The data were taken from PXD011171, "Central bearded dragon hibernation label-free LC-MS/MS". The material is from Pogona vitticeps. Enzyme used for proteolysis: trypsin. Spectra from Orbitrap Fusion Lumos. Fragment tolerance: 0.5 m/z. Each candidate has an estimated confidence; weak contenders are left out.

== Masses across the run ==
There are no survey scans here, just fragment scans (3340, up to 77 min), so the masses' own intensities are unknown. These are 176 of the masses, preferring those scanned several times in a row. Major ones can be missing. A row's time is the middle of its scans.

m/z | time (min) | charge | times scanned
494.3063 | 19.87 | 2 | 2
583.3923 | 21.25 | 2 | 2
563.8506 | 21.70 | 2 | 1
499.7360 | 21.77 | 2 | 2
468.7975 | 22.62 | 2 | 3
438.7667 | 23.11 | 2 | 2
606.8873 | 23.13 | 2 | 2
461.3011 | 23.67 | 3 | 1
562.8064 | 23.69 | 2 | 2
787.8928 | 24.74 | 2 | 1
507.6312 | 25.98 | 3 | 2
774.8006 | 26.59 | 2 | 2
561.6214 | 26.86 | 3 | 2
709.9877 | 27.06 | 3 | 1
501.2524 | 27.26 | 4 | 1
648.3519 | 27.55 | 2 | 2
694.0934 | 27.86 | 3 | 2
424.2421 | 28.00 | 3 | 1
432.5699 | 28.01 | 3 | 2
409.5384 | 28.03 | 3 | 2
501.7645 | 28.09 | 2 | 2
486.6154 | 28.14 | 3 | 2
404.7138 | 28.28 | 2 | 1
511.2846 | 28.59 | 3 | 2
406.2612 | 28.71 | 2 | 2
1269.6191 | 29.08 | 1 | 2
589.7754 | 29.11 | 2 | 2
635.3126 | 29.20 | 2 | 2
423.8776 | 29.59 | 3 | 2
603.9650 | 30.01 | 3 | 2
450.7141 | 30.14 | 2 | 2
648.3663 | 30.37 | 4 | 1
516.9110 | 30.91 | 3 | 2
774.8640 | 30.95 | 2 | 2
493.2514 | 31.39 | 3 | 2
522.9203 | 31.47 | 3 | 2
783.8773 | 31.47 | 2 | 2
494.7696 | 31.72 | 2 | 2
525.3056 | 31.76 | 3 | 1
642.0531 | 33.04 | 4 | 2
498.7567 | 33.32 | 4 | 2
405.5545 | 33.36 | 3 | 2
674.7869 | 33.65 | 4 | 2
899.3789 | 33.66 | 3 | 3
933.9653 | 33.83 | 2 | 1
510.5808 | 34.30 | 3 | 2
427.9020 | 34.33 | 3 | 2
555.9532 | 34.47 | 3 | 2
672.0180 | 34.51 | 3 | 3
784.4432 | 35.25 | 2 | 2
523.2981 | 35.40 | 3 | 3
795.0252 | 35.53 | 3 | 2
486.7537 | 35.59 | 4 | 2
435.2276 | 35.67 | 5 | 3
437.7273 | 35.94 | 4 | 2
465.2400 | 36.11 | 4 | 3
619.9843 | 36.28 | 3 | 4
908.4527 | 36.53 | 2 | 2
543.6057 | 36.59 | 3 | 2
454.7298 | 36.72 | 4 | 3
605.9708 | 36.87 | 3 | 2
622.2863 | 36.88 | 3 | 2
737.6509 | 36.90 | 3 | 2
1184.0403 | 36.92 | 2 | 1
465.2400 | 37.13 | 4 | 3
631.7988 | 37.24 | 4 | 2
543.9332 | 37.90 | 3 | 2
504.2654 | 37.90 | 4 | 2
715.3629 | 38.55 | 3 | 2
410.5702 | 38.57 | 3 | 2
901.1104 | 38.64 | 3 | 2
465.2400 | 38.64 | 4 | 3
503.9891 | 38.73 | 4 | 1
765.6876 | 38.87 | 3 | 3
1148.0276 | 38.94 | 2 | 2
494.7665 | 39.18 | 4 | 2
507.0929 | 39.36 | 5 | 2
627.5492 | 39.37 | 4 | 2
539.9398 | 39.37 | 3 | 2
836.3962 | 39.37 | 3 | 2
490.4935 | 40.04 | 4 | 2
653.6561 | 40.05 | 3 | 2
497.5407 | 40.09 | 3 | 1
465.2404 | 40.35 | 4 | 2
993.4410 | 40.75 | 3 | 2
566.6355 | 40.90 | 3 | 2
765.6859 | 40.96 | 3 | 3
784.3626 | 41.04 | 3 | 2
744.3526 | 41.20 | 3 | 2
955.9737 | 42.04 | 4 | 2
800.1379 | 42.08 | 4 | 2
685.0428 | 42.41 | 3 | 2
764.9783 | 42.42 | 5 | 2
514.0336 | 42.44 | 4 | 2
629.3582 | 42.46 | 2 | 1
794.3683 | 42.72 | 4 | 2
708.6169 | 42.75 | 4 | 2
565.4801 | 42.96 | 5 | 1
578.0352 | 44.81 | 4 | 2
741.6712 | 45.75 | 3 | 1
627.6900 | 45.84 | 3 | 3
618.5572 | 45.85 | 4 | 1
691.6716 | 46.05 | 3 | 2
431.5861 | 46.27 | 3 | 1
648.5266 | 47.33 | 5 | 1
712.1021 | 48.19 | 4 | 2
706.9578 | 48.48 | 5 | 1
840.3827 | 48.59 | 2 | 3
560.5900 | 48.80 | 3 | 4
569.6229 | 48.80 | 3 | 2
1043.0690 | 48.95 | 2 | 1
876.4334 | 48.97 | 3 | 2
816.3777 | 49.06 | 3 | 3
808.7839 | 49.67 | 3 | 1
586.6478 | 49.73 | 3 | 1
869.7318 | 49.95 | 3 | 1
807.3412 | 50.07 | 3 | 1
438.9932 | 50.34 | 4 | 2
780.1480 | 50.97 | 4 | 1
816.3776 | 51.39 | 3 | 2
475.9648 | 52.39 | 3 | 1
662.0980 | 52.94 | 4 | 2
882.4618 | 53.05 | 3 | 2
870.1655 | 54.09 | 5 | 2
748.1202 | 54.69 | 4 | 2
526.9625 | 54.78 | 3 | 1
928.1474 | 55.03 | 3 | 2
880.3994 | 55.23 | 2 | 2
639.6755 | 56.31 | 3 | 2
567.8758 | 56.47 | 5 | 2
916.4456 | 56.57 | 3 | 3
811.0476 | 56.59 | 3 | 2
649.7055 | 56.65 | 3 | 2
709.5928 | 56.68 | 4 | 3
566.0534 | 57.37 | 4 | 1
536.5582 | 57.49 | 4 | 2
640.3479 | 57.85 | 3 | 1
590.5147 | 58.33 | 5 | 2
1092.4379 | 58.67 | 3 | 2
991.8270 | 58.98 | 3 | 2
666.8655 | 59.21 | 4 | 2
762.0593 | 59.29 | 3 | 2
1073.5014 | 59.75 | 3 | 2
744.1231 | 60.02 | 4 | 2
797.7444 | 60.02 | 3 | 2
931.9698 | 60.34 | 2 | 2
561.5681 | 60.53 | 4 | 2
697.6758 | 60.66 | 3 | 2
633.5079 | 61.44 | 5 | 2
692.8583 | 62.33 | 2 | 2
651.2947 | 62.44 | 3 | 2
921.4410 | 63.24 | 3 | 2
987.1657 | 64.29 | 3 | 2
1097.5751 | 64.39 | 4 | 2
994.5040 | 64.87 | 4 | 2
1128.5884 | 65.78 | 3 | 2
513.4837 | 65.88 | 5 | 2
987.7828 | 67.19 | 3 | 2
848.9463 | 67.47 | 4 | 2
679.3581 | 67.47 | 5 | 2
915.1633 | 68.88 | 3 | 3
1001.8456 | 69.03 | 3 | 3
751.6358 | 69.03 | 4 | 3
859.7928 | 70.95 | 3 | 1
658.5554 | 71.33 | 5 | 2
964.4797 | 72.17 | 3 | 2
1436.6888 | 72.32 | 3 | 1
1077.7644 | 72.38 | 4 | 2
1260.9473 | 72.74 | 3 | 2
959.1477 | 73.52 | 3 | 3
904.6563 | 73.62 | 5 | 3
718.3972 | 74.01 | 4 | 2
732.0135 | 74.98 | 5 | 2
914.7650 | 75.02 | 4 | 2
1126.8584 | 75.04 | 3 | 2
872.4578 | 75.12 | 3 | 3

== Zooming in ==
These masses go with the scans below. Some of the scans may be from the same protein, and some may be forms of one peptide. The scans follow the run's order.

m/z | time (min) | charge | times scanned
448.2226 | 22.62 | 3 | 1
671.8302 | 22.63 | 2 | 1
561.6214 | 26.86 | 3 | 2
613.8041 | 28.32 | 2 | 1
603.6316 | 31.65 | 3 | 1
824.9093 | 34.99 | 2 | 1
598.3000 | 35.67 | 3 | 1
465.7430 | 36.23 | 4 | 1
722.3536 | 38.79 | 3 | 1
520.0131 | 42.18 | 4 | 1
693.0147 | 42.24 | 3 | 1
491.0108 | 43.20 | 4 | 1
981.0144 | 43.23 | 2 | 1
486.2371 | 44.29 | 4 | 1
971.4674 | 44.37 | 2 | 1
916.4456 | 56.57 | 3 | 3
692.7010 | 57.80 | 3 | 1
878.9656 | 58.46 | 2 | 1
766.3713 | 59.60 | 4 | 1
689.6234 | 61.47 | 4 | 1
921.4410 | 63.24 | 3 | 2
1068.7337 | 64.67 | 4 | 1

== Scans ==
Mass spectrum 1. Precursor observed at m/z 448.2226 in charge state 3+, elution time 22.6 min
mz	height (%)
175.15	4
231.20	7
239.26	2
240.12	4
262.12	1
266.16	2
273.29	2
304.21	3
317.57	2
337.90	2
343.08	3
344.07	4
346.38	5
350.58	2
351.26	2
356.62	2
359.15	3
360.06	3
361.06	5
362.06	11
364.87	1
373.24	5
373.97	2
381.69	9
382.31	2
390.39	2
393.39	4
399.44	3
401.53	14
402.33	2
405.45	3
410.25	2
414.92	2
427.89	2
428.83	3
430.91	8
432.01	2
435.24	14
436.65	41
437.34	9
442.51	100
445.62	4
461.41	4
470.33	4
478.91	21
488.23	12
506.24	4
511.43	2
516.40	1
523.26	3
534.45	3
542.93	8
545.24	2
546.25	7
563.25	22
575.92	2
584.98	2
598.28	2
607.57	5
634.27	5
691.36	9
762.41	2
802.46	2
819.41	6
First choice: EEKHQKQMER
Assignment confidence: 0.99
Protein: Moesin (MSN, A0ABM5EVX4)
Assignments: y1 = 175.15, y2 = 304.21, y5 2+ = 346.38, a3 = 359.15, b6-H2O 2+ = 381.69, y6-H2O 2+ or y6-NH3 2+ = 401.53, y6 2+ = 410.25, y3 = 435.24, precursor-H2O 3+ = 442.51, y7 2+ = 478.91, b4-H2O = 506.24, y8 2+ = 542.93, y4-H2O = 545.24, y4-NH3 = 546.25, y4 = 563.25, b5-H2O = 634.27, y5 = 691.36, y6 = 819.41

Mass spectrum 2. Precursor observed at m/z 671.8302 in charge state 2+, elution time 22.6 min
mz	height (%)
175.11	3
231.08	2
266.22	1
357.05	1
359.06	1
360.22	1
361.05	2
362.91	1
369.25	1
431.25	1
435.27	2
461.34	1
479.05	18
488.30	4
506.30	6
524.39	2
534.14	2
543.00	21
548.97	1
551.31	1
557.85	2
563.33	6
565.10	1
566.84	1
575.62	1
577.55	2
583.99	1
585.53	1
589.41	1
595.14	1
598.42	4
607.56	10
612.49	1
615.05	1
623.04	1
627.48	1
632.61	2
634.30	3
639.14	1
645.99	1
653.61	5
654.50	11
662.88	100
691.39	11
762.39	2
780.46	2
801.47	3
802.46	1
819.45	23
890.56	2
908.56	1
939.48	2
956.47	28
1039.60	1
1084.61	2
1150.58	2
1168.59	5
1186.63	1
The same neutral mass as scan 1, at another charge and at about the same time. The peaks in common include scan 1's y1, y3, y4, y5, y6, y7 2+ and y8 2+.
First choice: EEKHQKQMER
Assignment confidence: 0.99
Protein: Moesin (MSN, A0ABM5EVX4)
Assignments: y1 = 175.11, a2 = 231.08, y3 = 435.27, y7 2+ = 479.05, b4-H2O = 506.30, b4 = 524.39, y8 2+ = 543.00, y4 = 563.33, y9-H2O 2+ = 598.42, y9 2+ = 607.56, b5-H2O = 634.30, precursor-H2O 2+ = 662.88, y5 = 691.39, y6-H2O = 801.47, y6 = 819.45, b7-H2O = 890.56, y7 = 956.47, y8 = 1084.61, b9-H2O = 1150.58, b9 = 1168.59

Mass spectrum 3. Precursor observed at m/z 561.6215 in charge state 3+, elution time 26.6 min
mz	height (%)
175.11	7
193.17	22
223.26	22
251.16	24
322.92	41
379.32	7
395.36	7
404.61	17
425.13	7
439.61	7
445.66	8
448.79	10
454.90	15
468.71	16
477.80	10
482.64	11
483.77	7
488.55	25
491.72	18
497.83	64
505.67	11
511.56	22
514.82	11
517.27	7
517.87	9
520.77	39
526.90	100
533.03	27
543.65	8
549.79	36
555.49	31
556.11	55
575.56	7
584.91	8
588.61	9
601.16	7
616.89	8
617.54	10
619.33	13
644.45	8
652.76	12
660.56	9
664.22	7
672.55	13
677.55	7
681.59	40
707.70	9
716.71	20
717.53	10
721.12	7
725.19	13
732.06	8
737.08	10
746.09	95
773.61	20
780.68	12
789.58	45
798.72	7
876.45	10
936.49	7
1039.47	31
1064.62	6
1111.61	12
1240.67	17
First choice: HIKHKYEKPAEESS
Assignment confidence: 0.99
Protein: Complex III subunit 9 (UQCR10, A0A6J0UBC0)
Assignments: y2-H2O = 175.11, y2 = 193.17, a2 = 223.26, b2 = 251.16, b5 2+ = 322.92, b3 = 379.32, b6 2+ = 404.61, b11 3+ = 454.90, b7 2+ = 468.71, b12 3+ = 497.83, b13 3+ = 526.90, b8 2+ = 533.03, y6-H2O = 601.16, b10 2+ = 616.89, y6 = 619.33, b5 = 644.45, y11 2+ = 652.76, b11-H2O 2+ = 672.55, b11 2+ = 681.59, y12 2+ = 716.71, b12-H2O 2+ = 737.08, b12 2+ = 746.09, y13 2+ = 773.61, b13-H2O 2+ = 780.68, b13 2+ = 789.58, y8 = 876.45, b7 = 936.49, y9 = 1039.47, b8 = 1064.62

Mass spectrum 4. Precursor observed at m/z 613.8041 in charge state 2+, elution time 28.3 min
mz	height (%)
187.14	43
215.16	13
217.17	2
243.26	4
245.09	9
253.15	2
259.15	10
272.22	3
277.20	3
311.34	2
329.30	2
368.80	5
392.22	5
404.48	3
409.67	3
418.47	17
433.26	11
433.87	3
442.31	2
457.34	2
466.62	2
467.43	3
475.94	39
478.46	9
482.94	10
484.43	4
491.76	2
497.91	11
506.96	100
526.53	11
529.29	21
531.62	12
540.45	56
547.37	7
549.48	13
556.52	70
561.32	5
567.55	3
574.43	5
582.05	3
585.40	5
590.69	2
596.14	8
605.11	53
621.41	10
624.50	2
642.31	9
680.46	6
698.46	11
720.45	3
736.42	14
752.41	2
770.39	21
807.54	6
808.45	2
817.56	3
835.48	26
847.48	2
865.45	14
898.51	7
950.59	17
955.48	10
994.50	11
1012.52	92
First choice: DVGGKKLHDEE
Assignment confidence: 0.99
Protein: Myosin-6 (LOC110087834, A0ABM5EJ37)
Assignments: a2 = 187.14, b2 = 215.16, y2-H2O = 259.15, b3 = 272.22, y2 = 277.20, b4 = 329.30, y3 = 392.22, b8 2+ = 418.47, b5 = 457.34, b9 2+ = 475.94, y8 2+ = 478.46, y9-H2O 2+ = 497.91, y9 2+ = 506.96, y4 = 529.29, b10 2+ = 540.45, y10 2+ = 556.52, b6 = 585.40, precursor-H2O 2+ = 605.11, y5 = 642.31, b7-H2O = 680.46, b7 = 698.46, y6-H2O = 752.41, y6 = 770.39, a8 = 807.54, b8-H2O = 817.56, b8 = 835.48, y7 = 898.51, b9 = 950.59, y8 = 955.48, y9-H2O = 994.50, y9 = 1012.52

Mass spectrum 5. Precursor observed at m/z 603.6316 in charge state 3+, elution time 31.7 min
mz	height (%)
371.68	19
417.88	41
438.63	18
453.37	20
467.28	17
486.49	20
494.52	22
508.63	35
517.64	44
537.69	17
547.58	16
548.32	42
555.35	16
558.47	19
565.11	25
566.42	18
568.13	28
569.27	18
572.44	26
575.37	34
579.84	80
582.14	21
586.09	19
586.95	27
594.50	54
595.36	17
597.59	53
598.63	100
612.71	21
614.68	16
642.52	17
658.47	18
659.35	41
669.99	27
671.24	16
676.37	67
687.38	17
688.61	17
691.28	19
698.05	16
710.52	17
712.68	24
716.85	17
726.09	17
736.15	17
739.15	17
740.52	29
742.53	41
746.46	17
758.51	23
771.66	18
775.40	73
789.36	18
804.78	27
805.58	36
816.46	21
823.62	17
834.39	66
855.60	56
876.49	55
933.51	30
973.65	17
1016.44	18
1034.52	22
First choice: VTSREGGM(ox)VTVQTENGK
Assignment confidence: 0.99
Protein: Myosin-6 (LOC110087834, A0ABM5EJ37)
Assignments: b8 2+ = 417.88, b9 2+ = 467.28, b10 2+ = 517.64, y5 = 548.32, b5-H2O = 555.35, b11-H2O 2+ = 558.47, precursor-H2O 3+ = 597.59, y6-NH3 or a7 = 659.35, y6 = 676.37, b7 = 687.38, b14 2+ = 746.46, y7 = 775.40, b8 = 834.39, y16 2+ = 855.60, y8 = 876.49, b9 = 933.51, b10 = 1034.52

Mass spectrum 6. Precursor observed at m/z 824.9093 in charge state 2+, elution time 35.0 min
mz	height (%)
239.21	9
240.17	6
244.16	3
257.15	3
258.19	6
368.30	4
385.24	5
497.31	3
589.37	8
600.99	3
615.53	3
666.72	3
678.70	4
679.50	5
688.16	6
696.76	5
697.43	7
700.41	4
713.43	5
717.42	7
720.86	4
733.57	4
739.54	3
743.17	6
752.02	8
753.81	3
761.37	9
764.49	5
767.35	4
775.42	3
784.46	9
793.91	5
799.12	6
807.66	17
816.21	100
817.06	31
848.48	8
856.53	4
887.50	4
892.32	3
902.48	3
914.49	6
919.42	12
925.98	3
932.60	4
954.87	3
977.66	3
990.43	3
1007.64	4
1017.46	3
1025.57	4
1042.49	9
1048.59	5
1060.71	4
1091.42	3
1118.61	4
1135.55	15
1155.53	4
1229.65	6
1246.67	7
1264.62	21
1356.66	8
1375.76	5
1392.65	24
First choice: QKKESEAMQWQQK
Assignment confidence: 0.99
Protein: Moesin (MSN, A0ABM5EVX4)
Assignments: b2-H2O = 239.21, y2-NH3 = 258.19, b3-NH3 = 368.30, b4-NH3 = 497.31, y4 = 589.37, y5-NH3 = 700.41, b6-NH3 = 713.43, y5 = 717.42, b12 2+ or y12-H2O 2+ = 752.02, y12 2+ = 761.37, b7-NH3 = 784.46, precursor-H2O 2+ = 816.21, y6 = 848.48, y7-NH3 = 902.48, b8-H2O = 914.49, y7 = 919.42, b8 = 932.60, b9-H2O = 1042.49, y8 = 1048.59, y9-NH3 = 1118.61, y9 = 1135.55, b10-NH3 = 1229.65, y10 = 1264.62, b11-H2O = 1356.66, y11-NH3 = 1375.76, y11 = 1392.65

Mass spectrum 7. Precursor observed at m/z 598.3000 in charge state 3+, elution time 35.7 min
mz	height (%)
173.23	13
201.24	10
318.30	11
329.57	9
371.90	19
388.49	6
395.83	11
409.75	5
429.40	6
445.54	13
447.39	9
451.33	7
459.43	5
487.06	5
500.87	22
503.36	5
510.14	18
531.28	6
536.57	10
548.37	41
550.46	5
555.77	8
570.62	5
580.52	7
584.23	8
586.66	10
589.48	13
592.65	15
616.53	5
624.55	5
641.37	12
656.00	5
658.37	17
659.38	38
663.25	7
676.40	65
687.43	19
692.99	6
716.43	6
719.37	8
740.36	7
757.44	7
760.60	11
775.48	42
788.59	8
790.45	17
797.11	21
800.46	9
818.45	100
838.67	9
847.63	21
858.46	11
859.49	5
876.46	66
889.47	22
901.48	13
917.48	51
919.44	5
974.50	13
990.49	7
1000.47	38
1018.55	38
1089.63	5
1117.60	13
Compared with scan 5, this peptide measures about 15.99 Da lighter. Recurring here: scan 5's b7, y5, y6, y7 and y8. Moved by the same mass, divided by the ion's charge: that scan's b8 to 818.45, b8 2+ to 409.75, b9 to 917.48, b9 2+ to 459.43, b10 to 1018.55.
First choice: VTSREGGMVTVQTENGK
Assignment confidence: 0.99
Protein: Myosin-6 (LOC110087834, A0ABM5EJ37)
Assignments: a2 = 173.23, b2 = 201.24, y3 = 318.30, y7 2+ = 388.49, b8 2+ = 409.75, y4 = 447.39, b9 2+ = 459.43, b10-H2O 2+ = 500.87, b10 2+ = 510.14, y5-NH3 = 531.28, y5 = 548.37, b11-H2O 2+ = 550.46, precursor-H2O 3+ = 592.65, y6-H2O = 658.37, y6-NH3 or a7 = 659.38, y6 = 676.40, b7 = 687.43, y7-H2O = 757.44, y7 = 775.48, y15 2+ = 797.11, b8-H2O = 800.46, b8 = 818.45, y16-H2O 2+ = 838.67, y16 2+ = 847.63, y8-H2O = 858.46, y8 = 876.46, b9 = 917.48, b10 = 1018.55, b11 = 1117.60

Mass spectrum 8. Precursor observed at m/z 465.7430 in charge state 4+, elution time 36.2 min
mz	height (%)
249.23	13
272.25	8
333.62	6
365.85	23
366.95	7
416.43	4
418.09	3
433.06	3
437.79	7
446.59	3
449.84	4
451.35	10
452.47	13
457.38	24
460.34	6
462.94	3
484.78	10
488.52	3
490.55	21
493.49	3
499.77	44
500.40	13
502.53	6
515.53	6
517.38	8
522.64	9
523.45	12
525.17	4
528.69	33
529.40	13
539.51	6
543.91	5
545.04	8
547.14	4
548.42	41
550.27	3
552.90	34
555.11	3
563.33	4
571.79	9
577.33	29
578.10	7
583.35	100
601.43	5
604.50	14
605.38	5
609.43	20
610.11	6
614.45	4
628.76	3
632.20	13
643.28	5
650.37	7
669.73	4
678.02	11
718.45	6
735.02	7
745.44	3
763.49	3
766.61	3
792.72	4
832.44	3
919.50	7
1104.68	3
First choice: LYDNHLGKSNNFGKPR
Assignment confidence: 0.99
Protein: Myosin-6 (LOC110087834, A0ABM5EJ37)
Assignments: a2 = 249.23, y2 = 272.25, y8-H2O 2+ = 451.35, y12 3+ = 452.47, y4 = 457.38, y8 2+ = 460.34, y13 3+ = 490.55, y14 3+ = 528.69, y10 2+ = 552.90, b10 2+ = 571.79, y15 3+ = 583.35, y5 = 604.50, y5 isotope = 605.38, y11 2+ = 609.43, b5 = 643.28, y12 2+ = 678.02, y6 = 718.45, y13 2+ = 735.02, y14 2+ = 792.72, y7 = 832.44, y8 = 919.50, y10 = 1104.68

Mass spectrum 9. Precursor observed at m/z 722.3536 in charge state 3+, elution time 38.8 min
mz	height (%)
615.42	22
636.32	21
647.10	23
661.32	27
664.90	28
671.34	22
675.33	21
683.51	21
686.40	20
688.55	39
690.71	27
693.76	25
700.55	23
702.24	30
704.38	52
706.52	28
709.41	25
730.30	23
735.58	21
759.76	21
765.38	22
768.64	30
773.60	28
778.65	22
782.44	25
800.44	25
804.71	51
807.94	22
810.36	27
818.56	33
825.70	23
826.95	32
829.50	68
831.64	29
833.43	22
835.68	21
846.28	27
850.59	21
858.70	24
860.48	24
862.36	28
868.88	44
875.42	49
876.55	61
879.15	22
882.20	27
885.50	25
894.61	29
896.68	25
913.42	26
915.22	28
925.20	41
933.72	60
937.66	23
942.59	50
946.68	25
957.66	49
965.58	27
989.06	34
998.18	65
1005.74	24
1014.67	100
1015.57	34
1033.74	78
First choice: VAEEEAEDFSTKPAPAKMSK
Assignment confidence: 0.99
Protein: PEST proteolytic signal-containing nuclear protein (PCNP, A0A6J0T0Q1)
Assignments: y12 2+ = 647.10, y6 = 661.32, y13 2+ = 704.38, y15 2+ = 804.71, y8 = 829.50, y16 2+ = 868.88, y17 2+ = 933.72, y9 = 957.66, y18 2+ = 998.18, y19 2+ = 1033.74

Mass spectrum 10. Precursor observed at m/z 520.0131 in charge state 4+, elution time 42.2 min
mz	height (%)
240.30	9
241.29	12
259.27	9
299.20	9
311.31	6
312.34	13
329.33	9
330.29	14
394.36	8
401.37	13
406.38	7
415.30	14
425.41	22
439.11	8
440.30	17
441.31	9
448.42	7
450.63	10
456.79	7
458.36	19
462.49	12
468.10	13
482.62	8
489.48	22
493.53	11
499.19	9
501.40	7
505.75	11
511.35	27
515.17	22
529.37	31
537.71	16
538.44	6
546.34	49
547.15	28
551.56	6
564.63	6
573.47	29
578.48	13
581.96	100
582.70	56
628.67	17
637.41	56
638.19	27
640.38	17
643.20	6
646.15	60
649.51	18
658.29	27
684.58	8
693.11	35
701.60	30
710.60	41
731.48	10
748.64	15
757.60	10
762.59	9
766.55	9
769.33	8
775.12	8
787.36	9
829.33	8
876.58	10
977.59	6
First choice: QAEEAEEQANTNLAKFRK
Assignment confidence: 0.99
Protein: Myosin-6 (LOC110087834, A0ABM5EJ37)
Assignments: b3-H2O = 311.31, b3 = 329.33, b7 2+ = 394.36, y7 2+ = 439.11, b4-H2O = 440.30, b4 = 458.36, y8 2+ = 489.48, a5 = 501.40, b5 = 529.37, y9 2+ = 546.34, y4 = 578.48, y10 2+ = 581.96, b6-H2O = 640.38, y11 2+ = 646.15, y5 = 649.51, b6 or b12 2+ = 658.29, y12 2+ = 710.60, y6 = 762.59, b7-H2O = 769.33, y13 2+ = 775.12, b7 = 787.36, y7 = 876.58, y8 = 977.59

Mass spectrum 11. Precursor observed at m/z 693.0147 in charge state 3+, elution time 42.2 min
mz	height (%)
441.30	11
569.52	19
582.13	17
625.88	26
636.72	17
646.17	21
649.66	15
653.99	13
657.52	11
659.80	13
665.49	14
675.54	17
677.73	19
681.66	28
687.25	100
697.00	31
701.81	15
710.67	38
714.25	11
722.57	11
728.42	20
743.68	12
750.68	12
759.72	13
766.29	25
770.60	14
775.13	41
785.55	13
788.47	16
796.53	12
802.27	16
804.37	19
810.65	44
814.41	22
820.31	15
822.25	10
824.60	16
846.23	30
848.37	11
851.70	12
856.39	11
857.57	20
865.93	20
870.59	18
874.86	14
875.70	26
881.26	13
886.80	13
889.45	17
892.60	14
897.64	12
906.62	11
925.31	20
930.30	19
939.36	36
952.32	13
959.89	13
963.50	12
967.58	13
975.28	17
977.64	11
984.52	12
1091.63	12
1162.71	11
Same neutral mass as scan 10, in a different charge state and at about the same time. The peaks in common include scan 10's y8, y10 2+, y11 2+, y12 2+ and y13 2+.
First choice: QAEEAEEQANTNLAKFRK
Assignment confidence: 0.99
Protein: Myosin-6 (LOC110087834, A0ABM5EJ37)
Assignments: y10 2+ = 582.13, y11 2+ = 646.17, precursor-H2O 3+ = 687.25, y12 2+ = 710.67, b14 2+ = 750.68, y13 2+ = 775.13, y14 2+ = 810.65, b15 2+ = 814.41, y15 2+ = 874.86, y16 2+ = 939.36, y17 2+ = 975.28, y8 = 977.64, y9 = 1091.63, y10 = 1162.71

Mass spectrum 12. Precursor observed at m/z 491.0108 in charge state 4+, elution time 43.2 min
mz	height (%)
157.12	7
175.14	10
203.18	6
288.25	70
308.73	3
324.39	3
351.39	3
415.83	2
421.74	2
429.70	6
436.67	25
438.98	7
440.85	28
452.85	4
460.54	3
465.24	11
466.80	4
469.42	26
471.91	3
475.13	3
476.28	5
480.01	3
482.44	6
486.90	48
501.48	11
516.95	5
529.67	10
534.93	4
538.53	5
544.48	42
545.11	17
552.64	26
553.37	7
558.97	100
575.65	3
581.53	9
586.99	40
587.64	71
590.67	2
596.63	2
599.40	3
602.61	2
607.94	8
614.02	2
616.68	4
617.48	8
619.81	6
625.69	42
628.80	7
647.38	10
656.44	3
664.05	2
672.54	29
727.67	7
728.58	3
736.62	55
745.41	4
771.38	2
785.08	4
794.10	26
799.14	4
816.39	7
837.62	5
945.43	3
First choice: SDKERLEAQTRPFDLR
Assignment confidence: 0.99
Protein: Myosin-6 (LOC110087834, A0ABM5EJ37)
Assignments: y1 = 175.14, b2 = 203.18, y2 = 288.25, b8 2+ = 465.24, precursor-H2O 4+ = 486.90, y12 3+ = 501.48, y8 2+ = 516.95, b9 2+ = 529.67, y13 3+ = 544.48, y9 2+ = 552.64, b14 3+ = 558.97, y14 3+ = 586.99, y15 3+ = 625.69, y5 = 647.38, b14 2+ = 837.62

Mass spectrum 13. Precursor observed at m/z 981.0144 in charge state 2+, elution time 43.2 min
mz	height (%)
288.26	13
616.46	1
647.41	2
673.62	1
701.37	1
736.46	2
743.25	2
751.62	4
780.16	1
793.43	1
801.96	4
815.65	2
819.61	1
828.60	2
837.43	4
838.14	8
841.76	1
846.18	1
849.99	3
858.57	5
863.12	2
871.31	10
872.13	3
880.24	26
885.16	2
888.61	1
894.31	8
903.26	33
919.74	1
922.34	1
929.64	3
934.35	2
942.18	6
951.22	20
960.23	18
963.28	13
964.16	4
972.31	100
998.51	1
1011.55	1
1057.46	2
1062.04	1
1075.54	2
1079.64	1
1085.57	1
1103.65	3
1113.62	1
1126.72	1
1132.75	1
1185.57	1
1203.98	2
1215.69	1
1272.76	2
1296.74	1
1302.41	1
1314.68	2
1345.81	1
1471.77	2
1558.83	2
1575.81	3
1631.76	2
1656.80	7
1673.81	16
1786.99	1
Same neutral mass as scan 12, at another charge and at about the same time. Recurring here: scan 12's b14 2+, y2 and y5.
First choice: SDKERLEAQTRPFDLR
Assignment confidence: 0.99
Protein: Myosin-6 (LOC110087834, A0ABM5EJ37)
Assignments: y2 = 288.26, y5 = 647.41, y12 2+ = 751.62, b14 2+ = 837.43, b7 = 858.57, y14-H2O 2+ = 871.31, y14 2+ = 880.24, b15 2+ = 894.31, b8 = 929.64, precursor-H2O 2+ = 972.31, y9 = 1103.65, b11 = 1314.68, b13 = 1558.83, b14-NH3 = 1656.80, b14 = 1673.81, b15 = 1786.99

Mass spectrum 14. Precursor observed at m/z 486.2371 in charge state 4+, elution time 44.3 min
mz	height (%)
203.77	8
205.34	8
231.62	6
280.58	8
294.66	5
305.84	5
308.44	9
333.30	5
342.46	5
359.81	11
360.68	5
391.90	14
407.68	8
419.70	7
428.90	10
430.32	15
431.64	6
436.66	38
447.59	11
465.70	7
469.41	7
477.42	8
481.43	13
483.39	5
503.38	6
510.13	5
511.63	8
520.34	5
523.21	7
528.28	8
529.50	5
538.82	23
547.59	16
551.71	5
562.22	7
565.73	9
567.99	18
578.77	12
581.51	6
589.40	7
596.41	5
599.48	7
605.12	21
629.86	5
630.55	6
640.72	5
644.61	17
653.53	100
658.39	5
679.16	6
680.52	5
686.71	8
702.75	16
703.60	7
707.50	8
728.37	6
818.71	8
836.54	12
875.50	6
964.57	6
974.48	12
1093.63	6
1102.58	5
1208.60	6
First choice: TEC(cam)FVPDEKEEFVKGK
Assignment confidence: 0.99
Protein: Myosin-6 (LOC110087834, A0ABM5EJ37)
Assignments: b4-H2O = 520.34, y9 2+ = 547.59, y10 2+ = 605.12, y11-H2O 2+ = 644.61, y11 2+ = 653.53, y12 2+ = 702.75, y6 = 707.50, y7 = 836.54, y8 = 964.57, y9 = 1093.63, y10 = 1208.60

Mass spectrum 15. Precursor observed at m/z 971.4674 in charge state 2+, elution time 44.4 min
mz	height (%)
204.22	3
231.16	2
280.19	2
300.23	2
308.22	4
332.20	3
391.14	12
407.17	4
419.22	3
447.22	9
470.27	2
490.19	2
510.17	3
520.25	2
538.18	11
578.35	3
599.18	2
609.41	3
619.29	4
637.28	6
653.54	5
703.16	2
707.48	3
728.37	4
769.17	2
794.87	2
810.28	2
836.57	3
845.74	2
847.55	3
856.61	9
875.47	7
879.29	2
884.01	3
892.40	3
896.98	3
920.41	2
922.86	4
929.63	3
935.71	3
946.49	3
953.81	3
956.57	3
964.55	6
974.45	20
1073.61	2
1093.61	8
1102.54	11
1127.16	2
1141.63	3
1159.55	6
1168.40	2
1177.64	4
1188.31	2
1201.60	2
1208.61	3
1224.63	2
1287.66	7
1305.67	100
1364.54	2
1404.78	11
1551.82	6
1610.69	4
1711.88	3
Same neutral mass as scan 14, in a different charge state and at about the same time. Recurring here: that scan's y6, y7, y8, y9, y10 and y11 2+.
First choice: TEC(cam)FVPDEKEEFVKGK
Assignment confidence: 0.99
Protein: Myosin-6 (LOC110087834, A0ABM5EJ37)
Assignments: y2 = 204.22, b2 = 231.16, y3 = 332.20, b3 = 391.14, a4 = 510.17, b4-H2O = 520.25, b4 = 538.18, y5 = 578.35, b5-H2O = 619.29, b5 = 637.28, y11 2+ = 653.54, y6 = 707.48, y7 = 836.57, y14 2+ = 856.61, y8-H2O = 946.49, y8 = 964.55, y9 = 1093.61, y10 = 1208.61, y11-H2O = 1287.66, y11 = 1305.67, b11 = 1364.54, y12 = 1404.78, y13 = 1551.82, b13 = 1610.69, y14 = 1711.88

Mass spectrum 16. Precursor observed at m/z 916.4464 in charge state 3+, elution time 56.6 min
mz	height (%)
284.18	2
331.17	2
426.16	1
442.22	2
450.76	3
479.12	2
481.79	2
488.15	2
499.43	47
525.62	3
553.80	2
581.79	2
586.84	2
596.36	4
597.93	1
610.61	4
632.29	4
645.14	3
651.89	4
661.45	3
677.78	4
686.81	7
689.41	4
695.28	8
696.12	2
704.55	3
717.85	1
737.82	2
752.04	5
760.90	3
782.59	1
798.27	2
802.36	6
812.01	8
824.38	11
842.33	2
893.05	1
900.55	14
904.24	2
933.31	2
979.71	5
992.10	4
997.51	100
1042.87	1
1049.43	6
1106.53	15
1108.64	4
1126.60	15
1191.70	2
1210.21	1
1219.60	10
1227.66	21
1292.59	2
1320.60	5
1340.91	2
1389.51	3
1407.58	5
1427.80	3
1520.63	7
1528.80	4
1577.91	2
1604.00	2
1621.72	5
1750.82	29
First choice: SGRFSC(cam)EPAGGLTSLTEPPNGPGFGVR
Assignment confidence: 0.99
Protein: NADH dehydrogenase [ubiquinone] flavoprotein 2, mitochondrial (NDUFV2, A0A6J0TPX2)
Assignments: y3 = 331.17, y9 2+ = 450.76, y10 2+ = 499.43, b11 2+ = 553.80, y6 = 632.29, b13-H2O 2+ = 651.89, y7 = 689.41, b6 = 695.28, b6 isotope = 696.12, b14 2+ = 704.55, b15-H2O 2+ = 752.04, b15 2+ = 760.90, b16-H2O 2+ = 802.36, b7 = 824.38, y9 = 900.55, y10 = 997.51, b10 = 1049.43, b11 = 1106.53, y11-H2O = 1108.64, y11 = 1126.60, b12 = 1219.60, y12 = 1227.66, b13 = 1320.60, b14 = 1407.58, y14 = 1427.80, b15 = 1520.63, y15 = 1528.80, b16 = 1621.72, b17 = 1750.82

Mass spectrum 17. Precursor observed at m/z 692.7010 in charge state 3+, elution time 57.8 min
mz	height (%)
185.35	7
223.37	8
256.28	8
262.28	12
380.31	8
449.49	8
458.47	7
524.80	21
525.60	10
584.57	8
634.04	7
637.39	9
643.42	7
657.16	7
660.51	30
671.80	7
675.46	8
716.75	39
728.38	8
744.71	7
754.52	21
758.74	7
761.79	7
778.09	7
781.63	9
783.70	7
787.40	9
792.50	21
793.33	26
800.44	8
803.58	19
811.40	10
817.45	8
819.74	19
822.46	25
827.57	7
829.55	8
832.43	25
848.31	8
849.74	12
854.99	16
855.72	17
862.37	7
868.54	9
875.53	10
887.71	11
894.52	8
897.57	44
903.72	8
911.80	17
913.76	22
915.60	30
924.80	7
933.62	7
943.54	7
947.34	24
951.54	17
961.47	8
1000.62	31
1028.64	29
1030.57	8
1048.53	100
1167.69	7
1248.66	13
First choice: YRILNPASIPEGQFIDSR
Assignment confidence: 0.90
Protein: Myosin-6 (LOC110087834, A0ABM5EJ37)
Assignments: y2 = 262.28, b8 2+ = 458.47, y9 2+ = 524.80, y5 = 637.39, b5-NH3 = 643.42, y12 2+ or b5 = 660.51, y7 = 822.46, b8-H2O = 897.57, b8 = 915.60, y8 = 951.54, b9 = 1028.64, y9-H2O = 1030.57, y9 = 1048.53, y11 = 1248.66

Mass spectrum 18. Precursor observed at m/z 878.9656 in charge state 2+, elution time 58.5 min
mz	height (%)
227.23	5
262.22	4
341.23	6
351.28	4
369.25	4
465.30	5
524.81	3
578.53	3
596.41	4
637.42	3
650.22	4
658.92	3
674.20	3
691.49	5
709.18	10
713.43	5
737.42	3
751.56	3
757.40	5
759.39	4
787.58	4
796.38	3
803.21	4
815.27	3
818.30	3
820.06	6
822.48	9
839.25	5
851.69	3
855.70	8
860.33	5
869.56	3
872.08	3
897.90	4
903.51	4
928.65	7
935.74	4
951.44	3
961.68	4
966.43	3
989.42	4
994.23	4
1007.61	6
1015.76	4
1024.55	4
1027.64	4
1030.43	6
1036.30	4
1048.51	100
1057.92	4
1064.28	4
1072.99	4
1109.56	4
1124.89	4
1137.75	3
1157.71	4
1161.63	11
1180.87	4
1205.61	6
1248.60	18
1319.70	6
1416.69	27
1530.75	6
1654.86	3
Relative to scan 17, this peptide measures about 319.16 Da lighter. The peaks in common include that scan's y2, y5, y7, y8, y9, y9 2+ and y11. Moved by the same mass: that scan's b8 to 596.41 (b6 here).
First choice: ILNPASIPEGQFIDSR
Assignment confidence: 0.99
Protein: Myosin-6 (LOC110087834, A0ABM5EJ37)
Assignments: b2 = 227.23, y2 = 262.22, b3 = 341.23, y9 2+ = 524.81, b6 = 596.41, y5 = 637.42, b7-H2O = 691.49, y13 2+ = 709.18, y7 = 822.48, y8 = 951.44, y9-H2O = 1030.43, y9 = 1048.51, y10 = 1161.63, y11 = 1248.60, y12 = 1319.70, y13 = 1416.69, y14 = 1530.75

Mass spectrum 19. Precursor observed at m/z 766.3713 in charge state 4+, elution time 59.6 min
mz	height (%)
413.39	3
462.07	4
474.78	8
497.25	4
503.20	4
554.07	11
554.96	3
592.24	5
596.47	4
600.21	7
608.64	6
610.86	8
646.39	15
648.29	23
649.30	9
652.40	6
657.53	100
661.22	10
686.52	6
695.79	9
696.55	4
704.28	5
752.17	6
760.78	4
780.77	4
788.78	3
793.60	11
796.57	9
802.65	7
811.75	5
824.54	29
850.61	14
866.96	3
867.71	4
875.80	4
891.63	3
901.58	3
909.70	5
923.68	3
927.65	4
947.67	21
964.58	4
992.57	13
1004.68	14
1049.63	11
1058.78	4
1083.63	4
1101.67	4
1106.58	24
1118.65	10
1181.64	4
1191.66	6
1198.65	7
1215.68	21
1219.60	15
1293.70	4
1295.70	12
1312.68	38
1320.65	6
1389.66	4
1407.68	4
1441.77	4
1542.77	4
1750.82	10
Relative to scan 16, this peptide measures about 315.14 Da heavier. Shared peaks include scan 16's b7, b10, b11, b11 2+, b12, b13, b14 and b17. Shifted by that mass, divided by the ion's charge: scan 16's y3 to 646.39 (y6 here), y6 to 947.67 (y9 here), y7 to 1004.68 (y10 here), y9 to 1215.68 (y12 here), y9 2+ to 608.64 (y12 2+ here).
First choice: SGRFSC(cam)EPAGGLTSLTEPPNGPGFGVRSDL
Assignment confidence: 0.99
Protein: NADH dehydrogenase [ubiquinone] flavoprotein 2, mitochondrial (NDUFV2, A0A6J0TPX2)
Assignments: b11 2+ = 554.07, y12 2+ = 608.64, y6 = 646.39, b13 2+ = 661.22, b15-H2O 2+ = 752.17, y7 = 793.60, a7 = 796.57, b16-H2O 2+ = 802.65, b16 2+ = 811.75, b7 = 824.54, y8 = 850.61, y9 = 947.67, b9 = 992.57, y10 = 1004.68, b10 = 1049.63, b21 2+ = 1058.78, y11-NH3 = 1101.67, b11 = 1106.58, y11 = 1118.65, a12 = 1191.66, y12-NH3 = 1198.65, y12 = 1215.68, b12 = 1219.60, y13-NH3 = 1295.70, y13 = 1312.68, b13 = 1320.65, b14-H2O = 1389.66, b14 = 1407.68, y14 = 1441.77, y15 = 1542.77, b17 = 1750.82

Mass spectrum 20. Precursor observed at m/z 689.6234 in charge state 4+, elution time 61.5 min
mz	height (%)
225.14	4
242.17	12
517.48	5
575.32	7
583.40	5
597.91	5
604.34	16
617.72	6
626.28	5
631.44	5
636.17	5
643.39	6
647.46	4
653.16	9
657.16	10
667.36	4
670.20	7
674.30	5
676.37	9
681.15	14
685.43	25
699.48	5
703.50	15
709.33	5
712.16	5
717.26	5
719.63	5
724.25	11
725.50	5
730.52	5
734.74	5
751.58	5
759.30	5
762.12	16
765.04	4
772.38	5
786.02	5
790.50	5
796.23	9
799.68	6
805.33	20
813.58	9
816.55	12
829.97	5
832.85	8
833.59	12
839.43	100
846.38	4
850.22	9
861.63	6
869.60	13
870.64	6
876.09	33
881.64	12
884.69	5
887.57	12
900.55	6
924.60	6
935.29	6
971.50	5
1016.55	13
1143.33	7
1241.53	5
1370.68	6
First choice: LQTENGELARQLEEKEALVSQLTR
Assignment confidence: 0.98
Protein: Myosin-6 (LOC110087834, A0ABM5EJ37)
Assignments: b2-NH3 = 225.14, b2 = 242.17, y4 = 517.48, y5 = 604.34, b6-NH3 = 626.28, b6 = 643.39, y6 = 703.50, y19 3+ = 724.25, y20 3+ = 762.12, b7 = 772.38, y21 3+ = 805.33, y14-H2O 2+ = 813.58, y7 = 816.55, y8-H2O = 869.60, y23 3+ = 881.64, y8 = 887.57, y15 2+ = 900.55, y9 = 1016.55

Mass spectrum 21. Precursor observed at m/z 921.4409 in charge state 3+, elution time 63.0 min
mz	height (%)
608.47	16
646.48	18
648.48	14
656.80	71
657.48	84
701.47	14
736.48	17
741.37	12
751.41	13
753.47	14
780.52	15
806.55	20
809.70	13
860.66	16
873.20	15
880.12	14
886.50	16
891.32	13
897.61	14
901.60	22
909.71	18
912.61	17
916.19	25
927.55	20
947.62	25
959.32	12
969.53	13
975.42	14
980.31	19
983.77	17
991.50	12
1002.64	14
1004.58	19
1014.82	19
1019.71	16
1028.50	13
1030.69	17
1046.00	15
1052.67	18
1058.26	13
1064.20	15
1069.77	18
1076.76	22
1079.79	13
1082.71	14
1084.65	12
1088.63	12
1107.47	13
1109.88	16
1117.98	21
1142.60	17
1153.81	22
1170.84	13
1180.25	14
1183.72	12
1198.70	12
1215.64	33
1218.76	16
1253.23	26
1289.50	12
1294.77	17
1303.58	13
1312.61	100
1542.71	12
Against scan 19, this peptide measures about 300.16 Da lighter. Shared peaks include scan 19's y6, y9, y10, y12, y12 2+ and y13. Shifted by that mass: scan 19's b14 to 1107.47 (b11 here).
First choice: FSC(cam)EPAGGLTSLTEPPNGPGFGVRSDL
Assignment confidence: 0.90
Protein: NADH dehydrogenase [ubiquinone] flavoprotein 2, mitochondrial (NDUFV2, A0A6J0TPX2)
Assignments: y12 2+ = 608.47, y6 = 646.48, y13 2+ = 656.80, b17 2+ = 880.12, y9 = 947.62, y10 = 1004.58, b11 = 1107.47, y12-NH3 = 1198.70, y12 = 1215.64, y13 = 1312.61

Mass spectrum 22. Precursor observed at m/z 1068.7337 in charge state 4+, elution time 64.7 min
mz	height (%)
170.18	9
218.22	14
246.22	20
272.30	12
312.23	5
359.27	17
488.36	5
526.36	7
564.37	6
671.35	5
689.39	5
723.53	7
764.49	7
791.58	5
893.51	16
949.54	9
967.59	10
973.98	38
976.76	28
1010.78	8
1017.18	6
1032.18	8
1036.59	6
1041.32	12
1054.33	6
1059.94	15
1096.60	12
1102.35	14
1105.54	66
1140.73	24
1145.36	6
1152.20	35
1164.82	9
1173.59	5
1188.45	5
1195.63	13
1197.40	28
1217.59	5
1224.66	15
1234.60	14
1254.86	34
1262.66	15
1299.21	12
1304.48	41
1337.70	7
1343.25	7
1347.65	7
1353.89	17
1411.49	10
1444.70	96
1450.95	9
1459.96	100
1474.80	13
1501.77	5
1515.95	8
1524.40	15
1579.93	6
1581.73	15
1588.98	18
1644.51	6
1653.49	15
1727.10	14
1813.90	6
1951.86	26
First choice: NMIENSMFEEEPDVVDLAKEPC(cam)LHPLEPDEAEYEPR
Assignment confidence: 0.99
Protein: Leucyl-cystinyl aminopeptidase (LNPEP, A0ABM5FT74)
Assignments: a2 = 218.22, b2 = 246.22, y2 = 272.30, b3 = 359.27, b4 = 488.36, y4 = 564.37, b6-H2O = 671.35, b6 = 689.39, y6 = 764.49, y13 2+ = 791.58, y7 = 893.51, y16 2+ = 976.76, y17 2+ = 1041.32, y27 3+ = 1059.94, y9 = 1105.54, y19 2+ = 1140.73, y30 3+ = 1195.63, y20 2+ = 1197.40, y10-NH3 = 1217.59, y31 3+ = 1224.66, y10 = 1234.60, y21 2+ = 1254.86, y32 3+ = 1262.66, y22 2+ = 1304.48, y34 3+ = 1343.25, y11 = 1347.65, y23 2+ = 1353.89, y24 2+ = 1411.49, y12 = 1444.70, y25-H2O 2+ = 1450.95, y25 2+ = 1459.96, y26 2+ = 1524.40, y27-H2O 2+ = 1579.93, y13 = 1581.73, y27 2+ = 1588.98, y28-H2O 2+ = 1644.51, y28 2+ = 1653.49, y29 2+ = 1727.10, y16 = 1951.86

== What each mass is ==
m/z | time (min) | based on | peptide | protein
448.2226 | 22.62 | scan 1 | EEKHQKQMER | MSN
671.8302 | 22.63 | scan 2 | EEKHQKQMER | MSN
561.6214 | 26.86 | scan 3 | HIKHKYEKPAEESS | UQCR10
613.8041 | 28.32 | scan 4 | DVGGKKLHDEE | Myosin-6 (A0ABM5EJ37)
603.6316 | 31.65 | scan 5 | VTSREGGM(ox)VTVQTENGK | Myosin-6 (A0ABM5EJ37)
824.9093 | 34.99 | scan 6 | QKKESEAMQWQQK | MSN
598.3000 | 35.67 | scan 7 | VTSREGGMVTVQTENGK | Myosin-6 (A0ABM5EJ37)
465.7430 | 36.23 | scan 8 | LYDNHLGKSNNFGKPR | Myosin-6 (A0ABM5EJ37)
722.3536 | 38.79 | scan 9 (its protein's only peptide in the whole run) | VAEEEAEDFSTKPAPAKMSK | PCNP (rests on one peptide)
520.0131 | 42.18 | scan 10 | QAEEAEEQANTNLAKFRK | Myosin-6 (A0ABM5EJ37)
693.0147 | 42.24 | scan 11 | QAEEAEEQANTNLAKFRK | Myosin-6 (A0ABM5EJ37)
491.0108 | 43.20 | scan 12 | SDKERLEAQTRPFDLR | Myosin-6 (A0ABM5EJ37)
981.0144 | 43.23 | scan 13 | SDKERLEAQTRPFDLR | Myosin-6 (A0ABM5EJ37)
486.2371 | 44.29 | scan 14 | TEC(cam)FVPDEKEEFVKGK | Myosin-6 (A0ABM5EJ37)
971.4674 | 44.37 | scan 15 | TEC(cam)FVPDEKEEFVKGK | Myosin-6 (A0ABM5EJ37)
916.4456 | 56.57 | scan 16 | SGRFSC(cam)EPAGGLTSLTEPPNGPGFGVR | NDUFV2
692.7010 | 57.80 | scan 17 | YRILNPASIPEGQFIDSR | Myosin-6 (A0ABM5EJ37)
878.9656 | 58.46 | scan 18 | ILNPASIPEGQFIDSR | Myosin-6 (A0ABM5EJ37)
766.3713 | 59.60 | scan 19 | SGRFSC(cam)EPAGGLTSLTEPPNGPGFGVRSDL | NDUFV2
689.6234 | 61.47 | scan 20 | LQTENGELARQLEEKEALVSQLTR | Myosin-6 (A0ABM5EJ37)
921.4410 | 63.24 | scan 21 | FSC(cam)EPAGGLTSLTEPPNGPGFGVRSDL | NDUFV2
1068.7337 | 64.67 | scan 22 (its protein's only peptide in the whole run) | NMIENSMFEEEPDVVDLAKEPC(cam)LHPLEPDEAEYEPR | LNPEP (rests on one peptide)

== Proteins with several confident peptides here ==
- Scans 1, 2 and 6: 2 peptides of Moesin (MSN, A0ABM5EVX4). These scans cover residues 311-320 and 436-448 of its 580 residues.
- Scans 4, 5, 7, 8, 10, 11, 12, 13, 14, 15, 17, 18 and 20: 9 peptides of Myosin-6 (LOC110087834, A0ABM5EJ37). These scans cover residues 19-67, 552-567, 724-741, 1282-1305, 1883-1900 and 1928-1938 of its 1938 residues.
- Scans 16, 19 and 21: 3 peptides of NADH dehydrogenase [ubiquinone] flavoprotein 2, mitochondrial (NDUFV2, A0A6J0TPX2). These scans cover residues 216-245 of its 245 residues.